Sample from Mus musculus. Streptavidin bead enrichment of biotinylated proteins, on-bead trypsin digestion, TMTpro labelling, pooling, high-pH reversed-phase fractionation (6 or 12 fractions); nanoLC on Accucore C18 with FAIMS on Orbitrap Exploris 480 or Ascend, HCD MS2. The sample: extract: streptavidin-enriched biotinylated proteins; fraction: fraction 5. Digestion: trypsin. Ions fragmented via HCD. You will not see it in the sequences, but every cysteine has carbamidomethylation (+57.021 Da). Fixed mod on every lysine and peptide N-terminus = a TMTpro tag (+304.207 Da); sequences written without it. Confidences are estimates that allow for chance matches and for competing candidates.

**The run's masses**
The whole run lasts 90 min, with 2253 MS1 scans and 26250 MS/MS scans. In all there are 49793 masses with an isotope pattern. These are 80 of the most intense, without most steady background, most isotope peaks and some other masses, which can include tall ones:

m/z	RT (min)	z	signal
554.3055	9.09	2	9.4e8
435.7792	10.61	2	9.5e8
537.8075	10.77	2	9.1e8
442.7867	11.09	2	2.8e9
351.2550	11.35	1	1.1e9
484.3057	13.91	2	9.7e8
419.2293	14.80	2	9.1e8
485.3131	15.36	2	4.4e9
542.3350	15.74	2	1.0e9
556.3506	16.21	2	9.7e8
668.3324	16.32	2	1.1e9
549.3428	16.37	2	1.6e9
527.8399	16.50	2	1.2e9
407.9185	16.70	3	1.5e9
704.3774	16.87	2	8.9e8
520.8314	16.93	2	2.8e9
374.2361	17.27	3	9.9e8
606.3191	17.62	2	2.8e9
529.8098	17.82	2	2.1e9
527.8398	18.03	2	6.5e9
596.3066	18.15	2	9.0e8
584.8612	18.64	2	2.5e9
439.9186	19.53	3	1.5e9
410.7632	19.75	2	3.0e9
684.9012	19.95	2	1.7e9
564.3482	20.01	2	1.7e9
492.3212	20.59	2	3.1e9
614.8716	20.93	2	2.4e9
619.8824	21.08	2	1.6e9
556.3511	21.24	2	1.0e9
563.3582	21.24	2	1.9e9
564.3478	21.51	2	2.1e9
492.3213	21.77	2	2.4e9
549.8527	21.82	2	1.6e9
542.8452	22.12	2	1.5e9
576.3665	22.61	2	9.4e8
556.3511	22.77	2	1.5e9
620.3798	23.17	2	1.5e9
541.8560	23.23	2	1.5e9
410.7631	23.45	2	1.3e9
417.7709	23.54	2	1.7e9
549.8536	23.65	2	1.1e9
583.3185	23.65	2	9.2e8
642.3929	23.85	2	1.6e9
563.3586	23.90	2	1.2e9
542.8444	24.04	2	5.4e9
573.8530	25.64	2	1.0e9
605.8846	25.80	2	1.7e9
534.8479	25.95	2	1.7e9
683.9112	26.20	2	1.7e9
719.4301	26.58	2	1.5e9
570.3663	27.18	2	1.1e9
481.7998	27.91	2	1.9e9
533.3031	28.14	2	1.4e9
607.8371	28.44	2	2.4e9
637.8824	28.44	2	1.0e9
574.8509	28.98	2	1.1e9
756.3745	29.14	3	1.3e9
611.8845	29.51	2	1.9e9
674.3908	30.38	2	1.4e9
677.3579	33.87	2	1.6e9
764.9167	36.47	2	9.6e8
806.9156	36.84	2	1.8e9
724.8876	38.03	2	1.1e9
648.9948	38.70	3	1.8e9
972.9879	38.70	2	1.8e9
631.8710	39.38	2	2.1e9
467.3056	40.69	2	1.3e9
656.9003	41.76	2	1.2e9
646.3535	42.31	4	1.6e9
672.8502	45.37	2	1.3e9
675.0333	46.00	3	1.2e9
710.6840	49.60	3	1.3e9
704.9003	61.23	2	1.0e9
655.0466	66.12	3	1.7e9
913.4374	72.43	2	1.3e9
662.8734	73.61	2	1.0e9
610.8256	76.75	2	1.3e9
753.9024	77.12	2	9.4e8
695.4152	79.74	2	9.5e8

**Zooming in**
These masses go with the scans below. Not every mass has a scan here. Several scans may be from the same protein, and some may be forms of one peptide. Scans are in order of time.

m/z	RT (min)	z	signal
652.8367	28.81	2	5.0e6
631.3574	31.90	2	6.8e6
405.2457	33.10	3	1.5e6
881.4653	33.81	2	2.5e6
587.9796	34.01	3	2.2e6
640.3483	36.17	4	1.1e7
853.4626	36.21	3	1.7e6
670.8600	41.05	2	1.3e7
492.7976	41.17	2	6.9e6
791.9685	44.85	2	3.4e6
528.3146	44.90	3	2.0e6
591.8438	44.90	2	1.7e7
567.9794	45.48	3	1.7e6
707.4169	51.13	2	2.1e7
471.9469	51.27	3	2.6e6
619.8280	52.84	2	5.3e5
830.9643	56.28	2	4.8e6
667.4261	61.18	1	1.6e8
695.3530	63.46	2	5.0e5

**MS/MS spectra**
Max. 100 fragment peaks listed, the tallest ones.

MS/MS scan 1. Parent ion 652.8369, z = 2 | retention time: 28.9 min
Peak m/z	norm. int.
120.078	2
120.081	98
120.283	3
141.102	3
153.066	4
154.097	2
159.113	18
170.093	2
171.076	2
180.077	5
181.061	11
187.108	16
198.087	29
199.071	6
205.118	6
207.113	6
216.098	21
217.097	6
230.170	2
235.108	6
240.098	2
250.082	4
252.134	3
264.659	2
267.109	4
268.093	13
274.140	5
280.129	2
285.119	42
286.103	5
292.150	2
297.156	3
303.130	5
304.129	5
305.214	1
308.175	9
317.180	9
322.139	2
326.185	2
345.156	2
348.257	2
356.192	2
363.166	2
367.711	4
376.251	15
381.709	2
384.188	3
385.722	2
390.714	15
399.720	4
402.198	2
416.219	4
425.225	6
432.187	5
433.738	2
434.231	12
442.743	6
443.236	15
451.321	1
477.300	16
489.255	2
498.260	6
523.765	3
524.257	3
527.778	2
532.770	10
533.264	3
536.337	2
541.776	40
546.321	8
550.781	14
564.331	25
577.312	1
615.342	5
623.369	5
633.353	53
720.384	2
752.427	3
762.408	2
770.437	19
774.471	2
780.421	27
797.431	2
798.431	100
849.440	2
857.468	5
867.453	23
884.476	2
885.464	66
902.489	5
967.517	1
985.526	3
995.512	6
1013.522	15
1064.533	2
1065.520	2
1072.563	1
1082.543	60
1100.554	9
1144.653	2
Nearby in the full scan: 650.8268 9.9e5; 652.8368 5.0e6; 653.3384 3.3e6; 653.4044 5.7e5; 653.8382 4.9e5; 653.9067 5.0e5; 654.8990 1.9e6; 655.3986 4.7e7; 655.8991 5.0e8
Sequence: ATSSFSQSVS 0.99
Peaks accounted for:
* 205.12 = y2
* 292.15 = y3
* 376.25 = b1
* 477.30 = b2
* 564.33 = b3
* 798.43 = b5
* 885.46 = b6
* 1013.52 = b7
* 1100.55 = b8
* 187.11 = y2-18
* 274.14 = y3-18
* 402.20 = y4-18
* 546.32 = b3-18
* 633.35 = b4-18
* 780.42 = b5-18
* 867.45 = b6-18
* 995.51 = b7-18
* 1082.54 = b8-18
* 348.26 = a1
* 536.34 = a3
* 770.44 = a5
* 857.47 = a6
* 985.53 = a7
* 1072.56 = a8
* 198.09 = internal SQ-18
* 207.11 = internal SF-28
* 216.10 = internal SQ
* 217.10 = internal SF-18
* 235.11 = internal SF
* 285.12 = internal SQS-18
* 303.13 = internal SQS
* 304.13 = internal SSF-18
* 322.14 = internal SSF
* 345.16 = internal FSQ-18
* 363.17 = internal FSQ
* 120.08 = Imm-F
* 305.21 = tag ion

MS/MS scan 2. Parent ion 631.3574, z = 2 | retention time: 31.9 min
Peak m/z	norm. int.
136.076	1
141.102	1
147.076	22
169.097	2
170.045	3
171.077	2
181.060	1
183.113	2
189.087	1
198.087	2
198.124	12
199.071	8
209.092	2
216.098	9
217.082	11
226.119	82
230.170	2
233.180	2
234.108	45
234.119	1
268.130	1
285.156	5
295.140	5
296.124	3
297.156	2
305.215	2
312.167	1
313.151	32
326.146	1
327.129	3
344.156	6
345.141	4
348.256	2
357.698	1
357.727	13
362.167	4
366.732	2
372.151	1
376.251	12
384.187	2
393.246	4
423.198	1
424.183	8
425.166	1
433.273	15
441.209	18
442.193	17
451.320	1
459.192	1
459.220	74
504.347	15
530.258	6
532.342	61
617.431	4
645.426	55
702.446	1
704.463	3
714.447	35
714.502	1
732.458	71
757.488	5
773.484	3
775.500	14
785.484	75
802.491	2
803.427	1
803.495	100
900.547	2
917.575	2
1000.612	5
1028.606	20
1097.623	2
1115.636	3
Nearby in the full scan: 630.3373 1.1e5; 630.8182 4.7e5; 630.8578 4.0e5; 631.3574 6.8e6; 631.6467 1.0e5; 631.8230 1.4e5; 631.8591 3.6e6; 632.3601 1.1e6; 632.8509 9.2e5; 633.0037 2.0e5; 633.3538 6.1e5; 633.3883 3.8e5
Sequence: AGVISAPQSQ 0.99
Peaks accounted for:
* 147.08 = y1
* 234.11 = y2
* 362.17 = y3
* 459.22 = y4
* 530.26 = y5
* 376.25 = b1
* 433.27 = b2
* 532.34 = b3
* 645.43 = b4
* 732.46 = b5
* 803.50 = b6
* 900.55 = b7
* 1028.61 = b8
* 1115.64 = b9
* 216.10 = y2-18
* 217.08 = y2-17
* 344.16 = y3-18
* 345.14 = y3-17
* 441.21 = y4-18
* 442.19 = y4-17
* 714.45 = b5-18
* 785.48 = b6-18
* 1097.62 = b9-18
* 348.26 = a1
* 504.35 = a3
* 617.43 = a4
* 704.46 = a5
* 775.50 = a6
* 1000.61 = a8
* 141.10 = internal AP-28
* 169.10 = internal AP
* 198.12 = internal PQ-28
* 226.12 = internal PQ
* 295.14 = internal PQS-18
* 297.16 = internal APQ
* 313.15 = internal PQS
* 384.19 = internal SAPQ
* 305.22 = tag ion

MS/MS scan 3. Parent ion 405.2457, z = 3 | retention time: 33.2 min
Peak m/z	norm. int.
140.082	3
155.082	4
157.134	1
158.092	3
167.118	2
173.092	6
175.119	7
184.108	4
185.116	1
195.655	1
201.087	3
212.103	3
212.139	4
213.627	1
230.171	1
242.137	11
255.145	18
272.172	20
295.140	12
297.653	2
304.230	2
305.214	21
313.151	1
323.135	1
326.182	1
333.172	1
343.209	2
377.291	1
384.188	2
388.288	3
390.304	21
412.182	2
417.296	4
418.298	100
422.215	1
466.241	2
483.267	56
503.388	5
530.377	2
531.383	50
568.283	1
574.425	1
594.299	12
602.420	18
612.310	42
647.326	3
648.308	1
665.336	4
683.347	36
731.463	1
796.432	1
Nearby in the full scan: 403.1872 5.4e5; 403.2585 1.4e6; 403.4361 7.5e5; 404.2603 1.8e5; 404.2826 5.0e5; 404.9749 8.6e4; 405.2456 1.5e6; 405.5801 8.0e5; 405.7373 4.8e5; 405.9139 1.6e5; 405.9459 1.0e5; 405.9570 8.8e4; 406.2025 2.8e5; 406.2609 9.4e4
Sequence: LIAEGT(-h2o)APR 0.90
Peaks accounted for:
* 175.12 = y1
* 272.17 = y2
* 343.21 = y3
* 213.63 = y4^2
* 483.27 = y5
* 242.14 = y5^2
* 612.31 = y6
* 683.35 = y7
* 796.43 = y8
* 418.30 = b1
* 531.38 = b2
* 602.42 = b3
* 731.46 = b4
* 158.09 = y1-17
* 255.15 = y2-17
* 326.18 = y3-17
* 466.24 = y5-17
* 594.30 = y6-18
* 297.65 = y6-18^2
* 665.34 = y7-18
* 333.17 = y7-18^2
* 390.30 = a1
* 503.39 = a2
* 574.43 = a3
* 155.08 = internal T(-h2o)A
* 173.09 = internal AE-28
* 201.09 = internal AE
* 212.10 = internal GT(-h2o)A
* 305.21 = tag ion

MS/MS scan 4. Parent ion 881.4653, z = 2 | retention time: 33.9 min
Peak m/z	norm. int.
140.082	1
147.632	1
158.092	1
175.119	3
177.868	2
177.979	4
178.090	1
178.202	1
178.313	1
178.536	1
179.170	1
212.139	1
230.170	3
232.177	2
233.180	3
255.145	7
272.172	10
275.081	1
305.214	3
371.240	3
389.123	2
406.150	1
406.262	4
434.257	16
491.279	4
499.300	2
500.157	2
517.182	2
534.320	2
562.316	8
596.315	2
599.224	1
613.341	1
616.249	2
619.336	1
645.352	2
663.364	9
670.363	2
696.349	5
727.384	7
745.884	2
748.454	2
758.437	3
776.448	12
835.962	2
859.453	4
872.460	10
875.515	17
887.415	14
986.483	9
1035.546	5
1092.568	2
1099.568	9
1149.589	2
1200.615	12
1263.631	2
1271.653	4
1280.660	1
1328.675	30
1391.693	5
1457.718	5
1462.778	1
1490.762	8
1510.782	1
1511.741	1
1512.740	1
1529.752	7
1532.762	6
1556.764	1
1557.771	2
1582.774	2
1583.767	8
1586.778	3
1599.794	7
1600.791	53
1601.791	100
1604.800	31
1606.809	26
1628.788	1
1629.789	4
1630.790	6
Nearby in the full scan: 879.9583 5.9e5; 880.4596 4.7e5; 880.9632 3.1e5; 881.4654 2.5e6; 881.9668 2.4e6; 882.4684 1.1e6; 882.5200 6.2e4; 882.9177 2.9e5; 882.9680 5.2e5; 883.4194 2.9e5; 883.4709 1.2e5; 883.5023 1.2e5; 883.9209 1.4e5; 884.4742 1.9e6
Sequence: EGATLVCGGNQVPR 0.99
Peaks accounted for:
* 175.12 = y1
* 272.17 = y2
* 371.24 = y3
* 499.30 = y4
* 613.34 = y5
* 670.36 = y6
* 727.38 = y7
* 887.42 = y8
* 986.48 = y9
* 1099.57 = y10
* 1200.62 = y11
* 1271.65 = y12
* 1328.68 = y13
* 434.26 = b1
* 491.28 = b2
* 562.32 = b3
* 663.36 = b4
* 776.45 = b5
* 875.52 = b6
* 1035.55 = b7
* 1092.57 = b8
* 1149.59 = b9
* 1263.63 = b10
* 1391.69 = b11
* 1490.76 = b12
* 158.09 = y1-17
* 255.15 = y2-17
* 596.32 = y5-17
* 645.35 = b4-18
* 758.44 = b5-18
* 406.26 = a1
* 534.32 = a3
* 748.45 = a5
* 872.46 = precursor-18^2
* 275.08 = internal CGG
* 389.12 = internal CGGN
* 305.21 = tag ion

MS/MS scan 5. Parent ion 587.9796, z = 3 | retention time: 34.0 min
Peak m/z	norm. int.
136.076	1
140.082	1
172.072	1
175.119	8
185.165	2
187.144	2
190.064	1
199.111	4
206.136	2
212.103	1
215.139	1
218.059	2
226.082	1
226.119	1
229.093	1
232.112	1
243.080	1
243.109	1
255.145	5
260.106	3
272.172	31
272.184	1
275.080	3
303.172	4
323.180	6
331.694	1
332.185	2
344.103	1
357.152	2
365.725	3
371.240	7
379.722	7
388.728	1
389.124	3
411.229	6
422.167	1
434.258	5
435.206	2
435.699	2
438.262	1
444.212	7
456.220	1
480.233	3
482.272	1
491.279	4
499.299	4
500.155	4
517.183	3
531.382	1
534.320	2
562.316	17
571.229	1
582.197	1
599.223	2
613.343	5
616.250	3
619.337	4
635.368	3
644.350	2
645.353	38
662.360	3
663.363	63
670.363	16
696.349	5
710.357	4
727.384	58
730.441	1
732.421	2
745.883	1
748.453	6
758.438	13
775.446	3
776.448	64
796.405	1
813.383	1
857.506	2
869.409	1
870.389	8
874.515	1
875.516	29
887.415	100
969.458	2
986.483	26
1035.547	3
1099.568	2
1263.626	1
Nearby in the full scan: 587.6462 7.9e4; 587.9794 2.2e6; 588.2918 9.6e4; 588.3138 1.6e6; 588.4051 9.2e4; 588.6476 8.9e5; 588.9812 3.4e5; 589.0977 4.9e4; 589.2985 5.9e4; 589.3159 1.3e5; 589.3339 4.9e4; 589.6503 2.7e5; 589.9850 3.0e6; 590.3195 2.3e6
Same neutral mass as scan 4, at another charge and at about the same time. Shared peaks include scan 4's y3, y4, y5, y6, y7, y8, y9 and y10.
Sequence: EGATLVCGGNQVPR 0.99
Peaks accounted for:
* 175.12 = y1
* 272.17 = y2
* 371.24 = y3
* 499.30 = y4
* 613.34 = y5
* 670.36 = y6
* 727.38 = y7
* 887.42 = y8
* 444.21 = y8^2
* 986.48 = y9
* 1099.57 = y10
* 434.26 = b1
* 491.28 = b2
* 562.32 = b3
* 663.36 = b4
* 776.45 = b5
* 875.52 = b6
* 1035.55 = b7
* 1263.63 = b10
* 255.15 = y2-17
* 482.27 = y4-17
* 710.36 = y7-17
* 870.39 = y8-17
* 435.70 = y8-17^2
* 969.46 = y9-17
* 645.35 = b4-18
* 758.44 = b5-18
* 857.51 = b6-18
* 534.32 = a3
* 635.37 = a4
* 748.45 = a5
* 172.07 = internal GN
* 187.14 = internal TL-28
* 190.06 = internal CG-28
* 215.14 = internal TL
* 218.06 = internal CG
* 229.09 = internal GGN
* 232.11 = internal VC-28
* 243.11 = internal NQ
* 260.11 = internal VC
* 275.08 = internal CGG
* 357.15 = internal GGNQ
* 389.12 = internal CGGN

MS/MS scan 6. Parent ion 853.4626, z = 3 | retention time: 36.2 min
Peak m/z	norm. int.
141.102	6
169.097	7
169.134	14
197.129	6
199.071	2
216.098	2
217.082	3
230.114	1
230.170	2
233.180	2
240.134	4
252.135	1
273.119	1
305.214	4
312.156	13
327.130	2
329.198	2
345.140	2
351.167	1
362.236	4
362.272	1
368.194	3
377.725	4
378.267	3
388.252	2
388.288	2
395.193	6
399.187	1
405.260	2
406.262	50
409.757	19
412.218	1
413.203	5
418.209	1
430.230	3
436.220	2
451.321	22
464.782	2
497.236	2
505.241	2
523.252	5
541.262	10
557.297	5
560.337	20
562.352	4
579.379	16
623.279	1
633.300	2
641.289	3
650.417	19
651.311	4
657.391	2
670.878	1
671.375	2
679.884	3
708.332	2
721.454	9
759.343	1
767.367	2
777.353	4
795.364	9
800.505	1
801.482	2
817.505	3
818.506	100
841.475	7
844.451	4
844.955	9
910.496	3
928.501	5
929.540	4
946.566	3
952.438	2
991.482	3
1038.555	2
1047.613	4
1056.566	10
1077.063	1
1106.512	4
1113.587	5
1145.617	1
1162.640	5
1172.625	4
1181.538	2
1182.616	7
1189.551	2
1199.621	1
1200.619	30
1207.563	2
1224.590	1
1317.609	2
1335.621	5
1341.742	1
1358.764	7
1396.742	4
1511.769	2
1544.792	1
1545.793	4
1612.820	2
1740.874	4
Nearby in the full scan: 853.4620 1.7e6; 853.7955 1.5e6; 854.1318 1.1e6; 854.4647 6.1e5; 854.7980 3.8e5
Sequence: TPGPPSSQGSPVDTQPAAQK 0.99
Peaks accounted for:
* 451.32 = y1
* 579.38 = y2
* 650.42 = y3
* 721.45 = y4
* 818.51 = y5
* 409.76 = y5^2
* 946.57 = y6
* 1047.61 = y7
* 1162.64 = y8
* 1358.76 = y10
* 679.88 = y10^2
* 1077.06 = y19^2
* 406.26 = b1
* 560.34 = b3
* 657.39 = b4
* 841.48 = b6
* 928.50 = b7
* 1056.57 = b8
* 1113.59 = b9
* 1200.62 = b10
* 1396.74 = b12
* 1511.77 = b13
* 1612.82 = b14
* 1740.87 = b15
* 562.35 = y2-17
* 801.48 = y5-17
* 929.54 = y6-17
* 1145.62 = y8-17
* 1341.74 = y10-17
* 670.88 = y10-18^2
* 671.38 = y10-17^2
* 910.50 = b7-18
* 1038.56 = b8-18
* 1182.62 = b10-18
* 378.27 = a1
* 1172.63 = a10
* 141.10 = internal PA-28
* 169.10 = internal PA
* 169.13 = internal PV-28
* 197.13 = internal PV
* 199.07 = internal DT-18
* 216.10 = internal SQ
* 217.08 = internal DT
* 230.11 = internal TQ
* 240.13 = internal PAA
* 252.14 = internal PGP
* 273.12 = internal SQG
* 312.16 = internal PVD
* 327.13 = internal DTQ-18
* 345.14 = internal DTQ
* 368.19 = internal QPAA
* 399.19 = internal SPVD
* 413.20 = internal PVDT
* 436.22 = internal PGPPS
* 497.24 = internal PPSSQ
* 523.25 = internal PGPPSS
* 541.26 = internal PVDTQ
* 305.21 = tag ion

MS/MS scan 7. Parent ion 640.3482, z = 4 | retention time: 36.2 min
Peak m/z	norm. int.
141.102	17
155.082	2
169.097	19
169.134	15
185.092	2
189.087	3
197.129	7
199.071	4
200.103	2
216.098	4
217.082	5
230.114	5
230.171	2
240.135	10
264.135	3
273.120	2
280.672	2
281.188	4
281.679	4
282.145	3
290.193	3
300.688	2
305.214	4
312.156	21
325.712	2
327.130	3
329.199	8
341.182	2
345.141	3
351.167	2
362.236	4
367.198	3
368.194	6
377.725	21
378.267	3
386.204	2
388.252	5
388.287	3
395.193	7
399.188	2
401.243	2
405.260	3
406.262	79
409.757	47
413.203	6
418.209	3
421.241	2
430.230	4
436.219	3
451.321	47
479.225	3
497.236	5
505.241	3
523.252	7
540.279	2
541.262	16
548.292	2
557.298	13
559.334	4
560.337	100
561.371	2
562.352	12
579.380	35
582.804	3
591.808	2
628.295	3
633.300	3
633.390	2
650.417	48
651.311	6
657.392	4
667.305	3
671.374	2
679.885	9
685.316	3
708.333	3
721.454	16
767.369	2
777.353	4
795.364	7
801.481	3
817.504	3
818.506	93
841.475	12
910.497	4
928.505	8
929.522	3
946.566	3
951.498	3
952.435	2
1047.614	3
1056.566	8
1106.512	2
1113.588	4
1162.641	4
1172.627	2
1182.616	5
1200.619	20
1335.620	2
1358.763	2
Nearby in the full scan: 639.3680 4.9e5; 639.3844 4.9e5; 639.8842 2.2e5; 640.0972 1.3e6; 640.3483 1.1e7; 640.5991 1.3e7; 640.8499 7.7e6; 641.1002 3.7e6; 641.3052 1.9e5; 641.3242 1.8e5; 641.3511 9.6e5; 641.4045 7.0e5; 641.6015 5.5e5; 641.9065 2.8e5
Same neutral mass as scan 6, at another charge and at about the same time. Shared peaks include that scan's y4, y5, y5^2, y6, y7, y8, y10 and y10^2.
Sequence: TPGPPSSQGSPVDTQPAAQK 0.99
Peaks accounted for:
* 451.32 = y1
* 579.38 = y2
* 290.19 = y2^2
* 650.42 = y3
* 325.71 = y3^2
* 721.45 = y4
* 818.51 = y5
* 409.76 = y5^2
* 946.57 = y6
* 1047.61 = y7
* 1162.64 = y8
* 1358.76 = y10
* 679.89 = y10^2
* 951.50 = y16^2
* 406.26 = b1
* 560.34 = b3
* 657.39 = b4
* 841.48 = b6
* 928.51 = b7
* 1056.57 = b8
* 1113.59 = b9
* 1200.62 = b10
* 561.37 = y2-18
* 562.35 = y2-17
* 281.68 = y2-17^2
* 633.39 = y3-17
* 801.48 = y5-17
* 401.24 = y5-17^2
* 671.37 = y10-17^2
* 910.50 = b7-18
* 1182.62 = b10-18
* 378.27 = a1
* 1172.63 = a10
* 141.10 = internal PA-28
* 155.08 = internal PG
* 169.10 = internal PA
* 169.13 = internal PV-28
* 185.09 = internal PS
* 189.09 = internal DT-28
* 197.13 = internal PV
* 199.07 = internal DT-18
* 200.10 = internal AQ
* 216.10 = internal SQ
* 217.08 = internal DT
* 230.11 = internal TQ
* 240.14 = internal PAA
* 264.14 = internal PPS-18
* 273.12 = internal SQG
* 282.15 = internal PPS
* 312.16 = internal PVD
* 327.13 = internal DTQ-18
* 341.18 = internal GSPV
* 345.14 = internal DTQ
* 368.19 = internal QPAA
* 399.19 = internal SPVD
* 413.20 = internal PVDT
* 436.22 = internal PGPPS
* 497.24 = internal PPSSQ
* 523.25 = internal PGPPSS
* 541.26 = internal PVDTQ
* 305.21 = tag ion

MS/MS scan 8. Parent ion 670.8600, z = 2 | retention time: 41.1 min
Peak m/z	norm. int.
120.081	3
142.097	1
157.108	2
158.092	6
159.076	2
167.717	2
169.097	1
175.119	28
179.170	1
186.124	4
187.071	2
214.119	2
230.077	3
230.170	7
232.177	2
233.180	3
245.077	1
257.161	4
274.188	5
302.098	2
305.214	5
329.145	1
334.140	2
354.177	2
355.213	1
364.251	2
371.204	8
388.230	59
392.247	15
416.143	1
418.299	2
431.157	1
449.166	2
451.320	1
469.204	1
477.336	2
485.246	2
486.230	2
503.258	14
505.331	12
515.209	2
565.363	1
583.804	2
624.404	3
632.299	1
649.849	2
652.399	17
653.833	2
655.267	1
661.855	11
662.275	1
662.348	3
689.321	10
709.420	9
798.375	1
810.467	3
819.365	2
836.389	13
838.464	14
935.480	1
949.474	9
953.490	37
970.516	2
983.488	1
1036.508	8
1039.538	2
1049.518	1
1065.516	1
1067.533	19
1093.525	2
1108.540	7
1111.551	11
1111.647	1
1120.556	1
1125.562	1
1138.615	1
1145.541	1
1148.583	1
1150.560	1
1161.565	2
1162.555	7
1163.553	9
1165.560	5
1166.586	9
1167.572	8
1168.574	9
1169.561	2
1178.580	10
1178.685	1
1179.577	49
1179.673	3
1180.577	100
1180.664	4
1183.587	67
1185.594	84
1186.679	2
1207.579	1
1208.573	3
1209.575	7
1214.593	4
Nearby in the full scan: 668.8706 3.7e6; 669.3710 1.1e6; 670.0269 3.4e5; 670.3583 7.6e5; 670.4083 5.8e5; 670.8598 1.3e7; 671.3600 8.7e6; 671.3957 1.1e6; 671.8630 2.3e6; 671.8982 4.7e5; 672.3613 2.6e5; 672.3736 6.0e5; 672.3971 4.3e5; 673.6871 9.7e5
Sequence: SLFGEDNVR 0.99
Peaks accounted for:
* 175.12 = y1
* 274.19 = y2
* 388.23 = y3
* 503.26 = y4
* 632.30 = y5
* 689.32 = y6
* 836.39 = y7
* 949.47 = y8
* 392.25 = b1
* 505.33 = b2
* 652.40 = b3
* 709.42 = b4
* 838.46 = b5
* 953.49 = b6
* 1067.53 = b7
* 157.11 = y1-18
* 158.09 = y1-17
* 257.16 = y2-17
* 371.20 = y3-17
* 485.25 = y4-18
* 486.23 = y4-17
* 819.37 = y7-17
* 935.48 = b6-18
* 1049.52 = b7-18
* 1148.58 = b8-18
* 364.25 = a1
* 477.34 = a2
* 624.40 = a3
* 810.47 = a5
* 1039.54 = a7
* 661.86 = precursor-18^2
* 662.35 = precursor-17^2
* 302.10 = internal GED
* 329.15 = internal DNV
* 334.14 = internal FGE
* 416.14 = internal GEDN
* 449.17 = internal FGED
* 120.08 = Imm-F
* 305.21 = tag ion

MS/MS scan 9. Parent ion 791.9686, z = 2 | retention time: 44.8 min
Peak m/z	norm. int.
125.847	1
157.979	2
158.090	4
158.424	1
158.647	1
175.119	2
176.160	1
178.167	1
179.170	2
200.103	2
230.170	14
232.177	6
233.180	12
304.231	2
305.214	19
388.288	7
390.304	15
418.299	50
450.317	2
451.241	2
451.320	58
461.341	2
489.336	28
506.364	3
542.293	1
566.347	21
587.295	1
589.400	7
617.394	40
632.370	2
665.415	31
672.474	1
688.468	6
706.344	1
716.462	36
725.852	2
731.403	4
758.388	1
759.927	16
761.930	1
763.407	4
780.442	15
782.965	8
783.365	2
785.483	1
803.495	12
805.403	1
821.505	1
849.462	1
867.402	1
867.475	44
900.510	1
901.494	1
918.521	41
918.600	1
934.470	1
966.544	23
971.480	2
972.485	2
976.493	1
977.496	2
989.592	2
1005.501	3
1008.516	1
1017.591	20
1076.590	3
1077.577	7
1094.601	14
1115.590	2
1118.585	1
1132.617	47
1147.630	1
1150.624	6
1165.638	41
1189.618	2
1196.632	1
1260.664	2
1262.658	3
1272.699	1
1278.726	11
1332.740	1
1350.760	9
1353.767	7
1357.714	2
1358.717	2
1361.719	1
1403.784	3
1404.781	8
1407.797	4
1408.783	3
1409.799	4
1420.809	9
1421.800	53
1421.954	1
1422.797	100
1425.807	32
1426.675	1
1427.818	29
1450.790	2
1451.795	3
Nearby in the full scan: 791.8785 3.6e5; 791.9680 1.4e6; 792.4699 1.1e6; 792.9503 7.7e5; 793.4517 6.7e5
Sequence: LAQVSDVDK 0.99
Peaks accounted for:
* 451.32 = y1
* 566.35 = y2
* 665.42 = y3
* 780.44 = y4
* 867.48 = y5
* 966.54 = y6
* 1094.60 = y7
* 1165.64 = y8
* 418.30 = b1
* 489.34 = b2
* 617.39 = b3
* 716.46 = b4
* 803.50 = b5
* 918.52 = b6
* 1017.59 = b7
* 1132.62 = b8
* 849.46 = y5-18
* 1076.59 = y7-18
* 1077.58 = y7-17
* 1147.63 = y8-18
* 785.48 = b5-18
* 900.51 = b6-18
* 901.49 = b6-17
* 1115.59 = b8-17
* 390.30 = a1
* 461.34 = a2
* 589.40 = a3
* 688.47 = a4
* 989.59 = a7
* 782.97 = precursor-18^2
* 200.10 = internal AQ
* 305.21 = tag ion

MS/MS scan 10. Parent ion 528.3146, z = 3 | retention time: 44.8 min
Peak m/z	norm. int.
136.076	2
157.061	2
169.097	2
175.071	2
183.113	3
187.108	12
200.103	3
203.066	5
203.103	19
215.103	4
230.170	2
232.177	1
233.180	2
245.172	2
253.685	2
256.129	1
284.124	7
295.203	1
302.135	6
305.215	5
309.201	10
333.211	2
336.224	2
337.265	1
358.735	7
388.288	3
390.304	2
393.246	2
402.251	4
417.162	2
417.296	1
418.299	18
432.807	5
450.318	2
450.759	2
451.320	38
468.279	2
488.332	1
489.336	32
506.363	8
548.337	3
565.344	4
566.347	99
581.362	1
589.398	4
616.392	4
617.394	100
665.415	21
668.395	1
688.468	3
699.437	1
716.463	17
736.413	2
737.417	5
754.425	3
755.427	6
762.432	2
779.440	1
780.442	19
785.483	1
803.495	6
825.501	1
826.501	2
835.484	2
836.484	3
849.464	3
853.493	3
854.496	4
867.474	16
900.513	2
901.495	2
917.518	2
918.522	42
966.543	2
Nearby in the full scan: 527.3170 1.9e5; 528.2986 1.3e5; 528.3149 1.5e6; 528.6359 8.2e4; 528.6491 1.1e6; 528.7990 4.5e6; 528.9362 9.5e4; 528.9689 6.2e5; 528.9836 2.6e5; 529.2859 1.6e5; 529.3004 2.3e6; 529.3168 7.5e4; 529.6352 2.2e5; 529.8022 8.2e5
Same neutral mass as scan 9, in a different charge state and at about the same time. Shared peaks include scan 9's b5, b6, y1, y2, y3, y4, y5 and y6.
Sequence: LAQVSDVDK 0.99
Peaks accounted for:
* 451.32 = y1
* 566.35 = y2
* 665.42 = y3
* 333.21 = y3^2
* 780.44 = y4
* 867.47 = y5
* 966.54 = y6
* 418.30 = b1
* 489.34 = b2
* 617.39 = b3
* 716.46 = b4
* 803.50 = b5
* 918.52 = b6
* 548.34 = y2-18
* 762.43 = y4-18
* 849.46 = y5-18
* 699.44 = b4-17
* 785.48 = b5-18
* 900.51 = b6-18
* 901.50 = b6-17
* 390.30 = a1
* 589.40 = a3
* 688.47 = a4
* 169.10 = internal VS-18
* 175.07 = internal SD-28
* 187.11 = internal VS
* 200.10 = internal AQ
* 203.07 = internal SD
* 215.10 = internal DV
* 284.12 = internal VSD-18
* 302.14 = internal VSD
* 417.16 = internal SDVD
* 305.22 = tag ion

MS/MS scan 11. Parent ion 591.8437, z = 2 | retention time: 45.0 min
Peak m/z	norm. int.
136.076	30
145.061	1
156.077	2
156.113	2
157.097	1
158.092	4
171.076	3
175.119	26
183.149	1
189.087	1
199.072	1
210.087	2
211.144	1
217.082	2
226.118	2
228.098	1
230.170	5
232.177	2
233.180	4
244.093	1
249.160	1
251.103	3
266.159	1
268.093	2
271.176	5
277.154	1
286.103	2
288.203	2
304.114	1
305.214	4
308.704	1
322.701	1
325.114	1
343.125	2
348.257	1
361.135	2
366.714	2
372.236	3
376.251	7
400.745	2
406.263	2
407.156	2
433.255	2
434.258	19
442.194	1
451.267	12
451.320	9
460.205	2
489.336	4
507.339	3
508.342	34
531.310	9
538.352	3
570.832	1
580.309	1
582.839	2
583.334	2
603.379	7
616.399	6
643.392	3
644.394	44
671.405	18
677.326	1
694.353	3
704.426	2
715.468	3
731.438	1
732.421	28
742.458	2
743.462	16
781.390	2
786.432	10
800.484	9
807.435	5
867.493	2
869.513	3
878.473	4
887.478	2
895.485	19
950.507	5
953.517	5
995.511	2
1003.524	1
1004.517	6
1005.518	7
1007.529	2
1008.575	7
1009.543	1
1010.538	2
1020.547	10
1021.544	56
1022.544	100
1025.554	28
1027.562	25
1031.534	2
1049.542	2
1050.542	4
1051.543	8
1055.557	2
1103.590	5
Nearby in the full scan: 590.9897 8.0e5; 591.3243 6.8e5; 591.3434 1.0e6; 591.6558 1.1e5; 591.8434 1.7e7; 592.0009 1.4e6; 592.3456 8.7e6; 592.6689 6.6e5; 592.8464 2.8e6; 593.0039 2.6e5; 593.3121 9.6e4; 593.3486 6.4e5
Sequence: ALNEYLR 0.99
Peaks accounted for:
* 175.12 = y1
* 288.20 = y2
* 451.27 = y3
* 580.31 = y4
* 694.35 = y5
* 807.44 = y6
* 376.25 = b1
* 489.34 = b2
* 603.38 = b3
* 732.42 = b4
* 895.49 = b5
* 1008.58 = b6
* 158.09 = y1-17
* 271.18 = y2-17
* 433.26 = y3-18
* 677.33 = y5-17
* 348.26 = a1
* 704.43 = a4
* 867.49 = a5
* 582.84 = precursor-18^2
* 583.33 = precursor-17^2
* 407.16 = internal NEY
* 136.08 = Imm-Y
* 305.21 = tag ion

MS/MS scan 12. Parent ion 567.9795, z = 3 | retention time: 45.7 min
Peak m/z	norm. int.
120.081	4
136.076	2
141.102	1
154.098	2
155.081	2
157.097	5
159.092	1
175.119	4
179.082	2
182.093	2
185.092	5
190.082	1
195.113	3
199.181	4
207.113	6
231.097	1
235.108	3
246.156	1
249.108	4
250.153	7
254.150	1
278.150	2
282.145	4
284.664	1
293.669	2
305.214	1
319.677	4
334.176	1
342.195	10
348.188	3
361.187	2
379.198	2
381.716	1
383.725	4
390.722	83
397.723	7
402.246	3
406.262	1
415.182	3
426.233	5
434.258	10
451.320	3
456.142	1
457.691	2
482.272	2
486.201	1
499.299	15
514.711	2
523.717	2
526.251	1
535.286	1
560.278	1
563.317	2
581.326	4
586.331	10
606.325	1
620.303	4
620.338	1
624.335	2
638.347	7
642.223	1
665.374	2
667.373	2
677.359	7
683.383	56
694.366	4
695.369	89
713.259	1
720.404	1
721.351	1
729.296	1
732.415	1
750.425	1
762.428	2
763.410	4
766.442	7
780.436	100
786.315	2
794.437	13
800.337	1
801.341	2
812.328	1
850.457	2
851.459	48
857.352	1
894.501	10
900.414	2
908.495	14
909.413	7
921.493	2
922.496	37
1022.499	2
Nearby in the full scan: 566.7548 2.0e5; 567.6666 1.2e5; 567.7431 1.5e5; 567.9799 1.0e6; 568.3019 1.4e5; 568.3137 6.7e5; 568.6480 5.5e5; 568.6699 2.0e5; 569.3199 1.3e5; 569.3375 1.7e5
Sequence: EFGGVGAPPSPGVAR 0.99
Peaks accounted for:
* 175.12 = y1
* 246.16 = y2
* 402.25 = y4
* 499.30 = y5
* 250.15 = y5^2
* 586.33 = y6
* 293.67 = y6^2
* 683.38 = y7
* 342.20 = y7^2
* 780.44 = y8
* 390.72 = y8^2
* 908.50 = y10
* 434.26 = b1
* 581.33 = b2
* 638.35 = b3
* 695.37 = b4
* 794.44 = b5
* 851.46 = b6
* 922.50 = b7
* 482.27 = y5-17
* 284.66 = y6-18^2
* 665.37 = y7-18
* 762.43 = y8-18
* 763.41 = y8-17
* 381.72 = y8-18^2
* 563.32 = b2-18
* 620.34 = b3-18
* 677.36 = b4-18
* 406.26 = a1
* 667.37 = a4
* 766.44 = a5
* 894.50 = a7
* 155.08 = internal PG
* 157.10 = internal GV
* 185.09 = internal PS
* 195.11 = internal PP
* 254.15 = internal PGV
* 282.15 = internal PPS
* 361.19 = internal FGGV
* 379.20 = internal PPSP
* 535.29 = internal PPSPGV
* 120.08 = Imm-F
* 305.21 = tag ion

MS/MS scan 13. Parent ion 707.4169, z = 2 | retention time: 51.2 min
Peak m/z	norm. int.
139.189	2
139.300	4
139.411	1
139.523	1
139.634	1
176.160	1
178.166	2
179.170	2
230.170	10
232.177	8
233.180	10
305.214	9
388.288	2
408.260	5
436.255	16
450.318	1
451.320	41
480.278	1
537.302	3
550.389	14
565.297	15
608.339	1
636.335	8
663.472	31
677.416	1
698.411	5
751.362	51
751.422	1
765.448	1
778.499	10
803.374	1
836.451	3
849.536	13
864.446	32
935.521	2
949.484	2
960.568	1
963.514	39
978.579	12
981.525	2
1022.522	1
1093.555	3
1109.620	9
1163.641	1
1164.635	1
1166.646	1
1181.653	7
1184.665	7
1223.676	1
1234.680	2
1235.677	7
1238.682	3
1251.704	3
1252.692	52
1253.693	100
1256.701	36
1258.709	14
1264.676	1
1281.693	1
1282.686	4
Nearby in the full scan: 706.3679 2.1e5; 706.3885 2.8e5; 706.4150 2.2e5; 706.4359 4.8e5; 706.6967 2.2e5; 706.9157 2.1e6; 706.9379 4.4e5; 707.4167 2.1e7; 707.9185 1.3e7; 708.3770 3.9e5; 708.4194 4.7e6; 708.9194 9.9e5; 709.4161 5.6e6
Sequence: MEADLVK 0.99
Peaks accounted for:
* 451.32 = y1
* 550.39 = y2
* 663.47 = y3
* 778.50 = y4
* 849.54 = y5
* 978.58 = y6
* 436.26 = b1
* 565.30 = b2
* 636.34 = b3
* 751.36 = b4
* 864.45 = b5
* 963.51 = b6
* 960.57 = y6-18
* 408.26 = a1
* 537.30 = a2
* 608.34 = a3
* 836.45 = a5
* 935.52 = a6
* 698.41 = precursor-18^2
* 305.21 = tag ion

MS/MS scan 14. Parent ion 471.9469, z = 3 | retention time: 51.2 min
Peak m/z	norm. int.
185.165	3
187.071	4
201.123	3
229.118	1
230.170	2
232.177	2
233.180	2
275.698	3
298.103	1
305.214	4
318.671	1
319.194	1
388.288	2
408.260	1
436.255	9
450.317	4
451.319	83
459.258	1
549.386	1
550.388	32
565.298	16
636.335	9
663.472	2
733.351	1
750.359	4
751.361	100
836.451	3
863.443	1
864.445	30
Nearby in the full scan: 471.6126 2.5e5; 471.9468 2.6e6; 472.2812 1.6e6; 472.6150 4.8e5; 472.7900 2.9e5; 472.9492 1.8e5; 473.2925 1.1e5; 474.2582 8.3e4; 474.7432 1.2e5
The same neutral mass as scan 13, in a different charge state and at about the same time. Shared peaks include scan 13's b1, b2, b3, b4, b5, y1, y2 and y3.
Sequence: MEADLVK 0.99
Peaks accounted for:
* 451.32 = y1
* 550.39 = y2
* 275.70 = y2^2
* 663.47 = y3
* 436.26 = b1
* 565.30 = b2
* 636.34 = b3
* 751.36 = b4
* 864.45 = b5
* 733.35 = b4-18
* 408.26 = a1
* 836.45 = a5
* 187.07 = internal AD
* 201.12 = internal DL-28
* 229.12 = internal DL
* 305.21 = tag ion

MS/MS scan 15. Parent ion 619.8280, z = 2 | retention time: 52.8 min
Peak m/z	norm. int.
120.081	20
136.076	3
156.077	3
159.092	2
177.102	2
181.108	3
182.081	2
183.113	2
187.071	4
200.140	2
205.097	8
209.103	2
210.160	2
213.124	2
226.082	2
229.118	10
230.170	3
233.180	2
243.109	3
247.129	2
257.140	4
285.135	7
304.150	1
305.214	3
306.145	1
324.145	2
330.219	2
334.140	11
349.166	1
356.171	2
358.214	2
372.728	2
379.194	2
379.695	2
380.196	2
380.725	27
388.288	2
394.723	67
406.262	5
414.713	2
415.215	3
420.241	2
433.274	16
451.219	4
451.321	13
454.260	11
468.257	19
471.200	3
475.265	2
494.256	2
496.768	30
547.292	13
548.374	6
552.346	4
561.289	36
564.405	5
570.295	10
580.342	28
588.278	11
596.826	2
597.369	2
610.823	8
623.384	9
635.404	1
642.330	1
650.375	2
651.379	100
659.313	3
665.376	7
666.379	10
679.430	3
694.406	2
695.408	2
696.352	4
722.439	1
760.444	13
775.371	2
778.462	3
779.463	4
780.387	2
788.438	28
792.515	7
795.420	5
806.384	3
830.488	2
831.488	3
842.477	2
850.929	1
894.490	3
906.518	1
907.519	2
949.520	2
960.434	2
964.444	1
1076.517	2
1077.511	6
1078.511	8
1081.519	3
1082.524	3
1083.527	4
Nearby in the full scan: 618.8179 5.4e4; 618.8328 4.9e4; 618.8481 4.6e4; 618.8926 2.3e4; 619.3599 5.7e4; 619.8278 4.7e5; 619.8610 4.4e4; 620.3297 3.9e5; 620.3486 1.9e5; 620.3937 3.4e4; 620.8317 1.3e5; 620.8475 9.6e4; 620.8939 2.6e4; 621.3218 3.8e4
Sequence: QFAHFGEV 0.99
Peaks accounted for:
* 247.13 = y2
* 304.15 = y3
* 451.22 = y4
* 588.28 = y5
* 659.31 = y6
* 806.38 = y7
* 433.27 = b1
* 580.34 = b2
* 651.38 = b3
* 788.44 = b4
* 394.72 = b4^2
* 468.26 = b5^2
* 496.77 = b6^2
* 561.29 = b7^2
* 229.12 = y2-18
* 552.35 = a2
* 623.38 = a3
* 760.44 = a4
* 610.82 = precursor-18^2
* 177.10 = internal FG-28
* 181.11 = internal AH-28
* 187.07 = internal GE
* 205.10 = internal FG
* 209.10 = internal AH
* 257.14 = internal HF-28
* 285.14 = internal HF
* 334.14 = internal FGE
* 356.17 = internal FAH
* 471.20 = internal HFGE
* 120.08 = Imm-F
* 305.21 = tag ion

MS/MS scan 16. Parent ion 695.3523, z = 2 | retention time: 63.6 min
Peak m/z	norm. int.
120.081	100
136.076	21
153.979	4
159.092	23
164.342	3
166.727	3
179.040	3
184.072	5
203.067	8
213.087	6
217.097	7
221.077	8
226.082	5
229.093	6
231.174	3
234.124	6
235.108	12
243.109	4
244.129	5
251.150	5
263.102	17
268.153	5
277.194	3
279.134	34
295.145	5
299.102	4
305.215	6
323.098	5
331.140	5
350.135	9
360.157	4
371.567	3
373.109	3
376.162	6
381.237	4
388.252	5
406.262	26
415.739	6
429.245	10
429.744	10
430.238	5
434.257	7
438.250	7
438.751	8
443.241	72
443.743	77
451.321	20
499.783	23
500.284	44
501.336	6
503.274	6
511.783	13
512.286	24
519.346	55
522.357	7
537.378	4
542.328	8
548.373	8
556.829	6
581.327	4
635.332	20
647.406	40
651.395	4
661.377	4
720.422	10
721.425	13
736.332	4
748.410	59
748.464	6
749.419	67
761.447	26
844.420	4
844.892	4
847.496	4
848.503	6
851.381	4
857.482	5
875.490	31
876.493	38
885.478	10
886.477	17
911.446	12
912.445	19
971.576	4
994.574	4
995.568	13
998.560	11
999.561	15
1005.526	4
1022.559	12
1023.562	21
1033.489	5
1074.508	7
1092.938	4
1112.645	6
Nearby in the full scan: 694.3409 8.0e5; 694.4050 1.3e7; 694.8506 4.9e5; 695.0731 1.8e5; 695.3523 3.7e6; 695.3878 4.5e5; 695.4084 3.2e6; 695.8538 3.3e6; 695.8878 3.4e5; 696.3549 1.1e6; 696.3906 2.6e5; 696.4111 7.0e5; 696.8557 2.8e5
Sequence: TIQNNFFDS 0.99
Peaks accounted for:
* 221.08 = y2
* 406.26 = b1
* 519.35 = b2
* 647.41 = b3
* 761.45 = b4
* 875.49 = b5
* 1022.56 = b6
* 203.07 = y2-18
* 350.14 = y3-18
* 501.34 = b2-18
* 857.48 = b5-18
* 1005.53 = b6-17
* 847.50 = a5
* 376.16 = internal NNF
* 120.08 = Imm-F
* 305.22 = tag ion

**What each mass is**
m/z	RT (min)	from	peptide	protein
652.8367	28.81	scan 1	ATSSFSQSVS	Bri3bp
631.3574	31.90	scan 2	AGVISAPQSQ	Synj1
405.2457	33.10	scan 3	LIAEGT(-h2o)APR	Aldh1l1
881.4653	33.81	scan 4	EGATLVCGGNQVPR	Aldh1l1
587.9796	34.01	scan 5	EGATLVCGGNQVPR	Aldh1l1
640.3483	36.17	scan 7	TPGPPSSQGSPVDTQPAAQK	Synj1
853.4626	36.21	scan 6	TPGPPSSQGSPVDTQPAAQK	Synj1
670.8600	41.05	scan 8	SLFGEDNVR	Bri3bp
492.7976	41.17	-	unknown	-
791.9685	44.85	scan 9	LAQVSDVDK	Aldh1l1
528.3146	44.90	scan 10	LAQVSDVDK	Aldh1l1
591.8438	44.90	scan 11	ALNEYLR	Aldh1l1
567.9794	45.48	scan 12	EFGGVGAPPSPGVAR	Synj1
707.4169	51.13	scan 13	MEADLVK	Qars1
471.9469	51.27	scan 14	MEADLVK	Qars1
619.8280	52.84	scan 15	QFAHFGEV	Synj1
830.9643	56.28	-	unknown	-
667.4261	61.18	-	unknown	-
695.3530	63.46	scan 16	TIQNNFFDS	Synj1

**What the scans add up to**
- Scans 1 and 8: 2 peptides of BRI3-binding protein (Bri3bp, Q8BXV2). These scans cover residues 55-73 of its 253 residues.
- Scans 2, 6, 7, 12, 15 and 16: 5 peptides of Synaptojanin-1 (Synj1, Q8CHC4). These scans cover residues 462-470, 921-928, 1075-1094, 1138-1152 and 1199-1208 of its 1574 residues.
- Scans 3, 4, 5, 9, 10 and 11: 4 peptides of Cytosolic 10-formyltetrahydrofolate dehydrogenase (Aldh1l1, Q8R0Y6). These scans cover residues 182-190, 455-463, 768-781 and 888-894 of its 902 residues.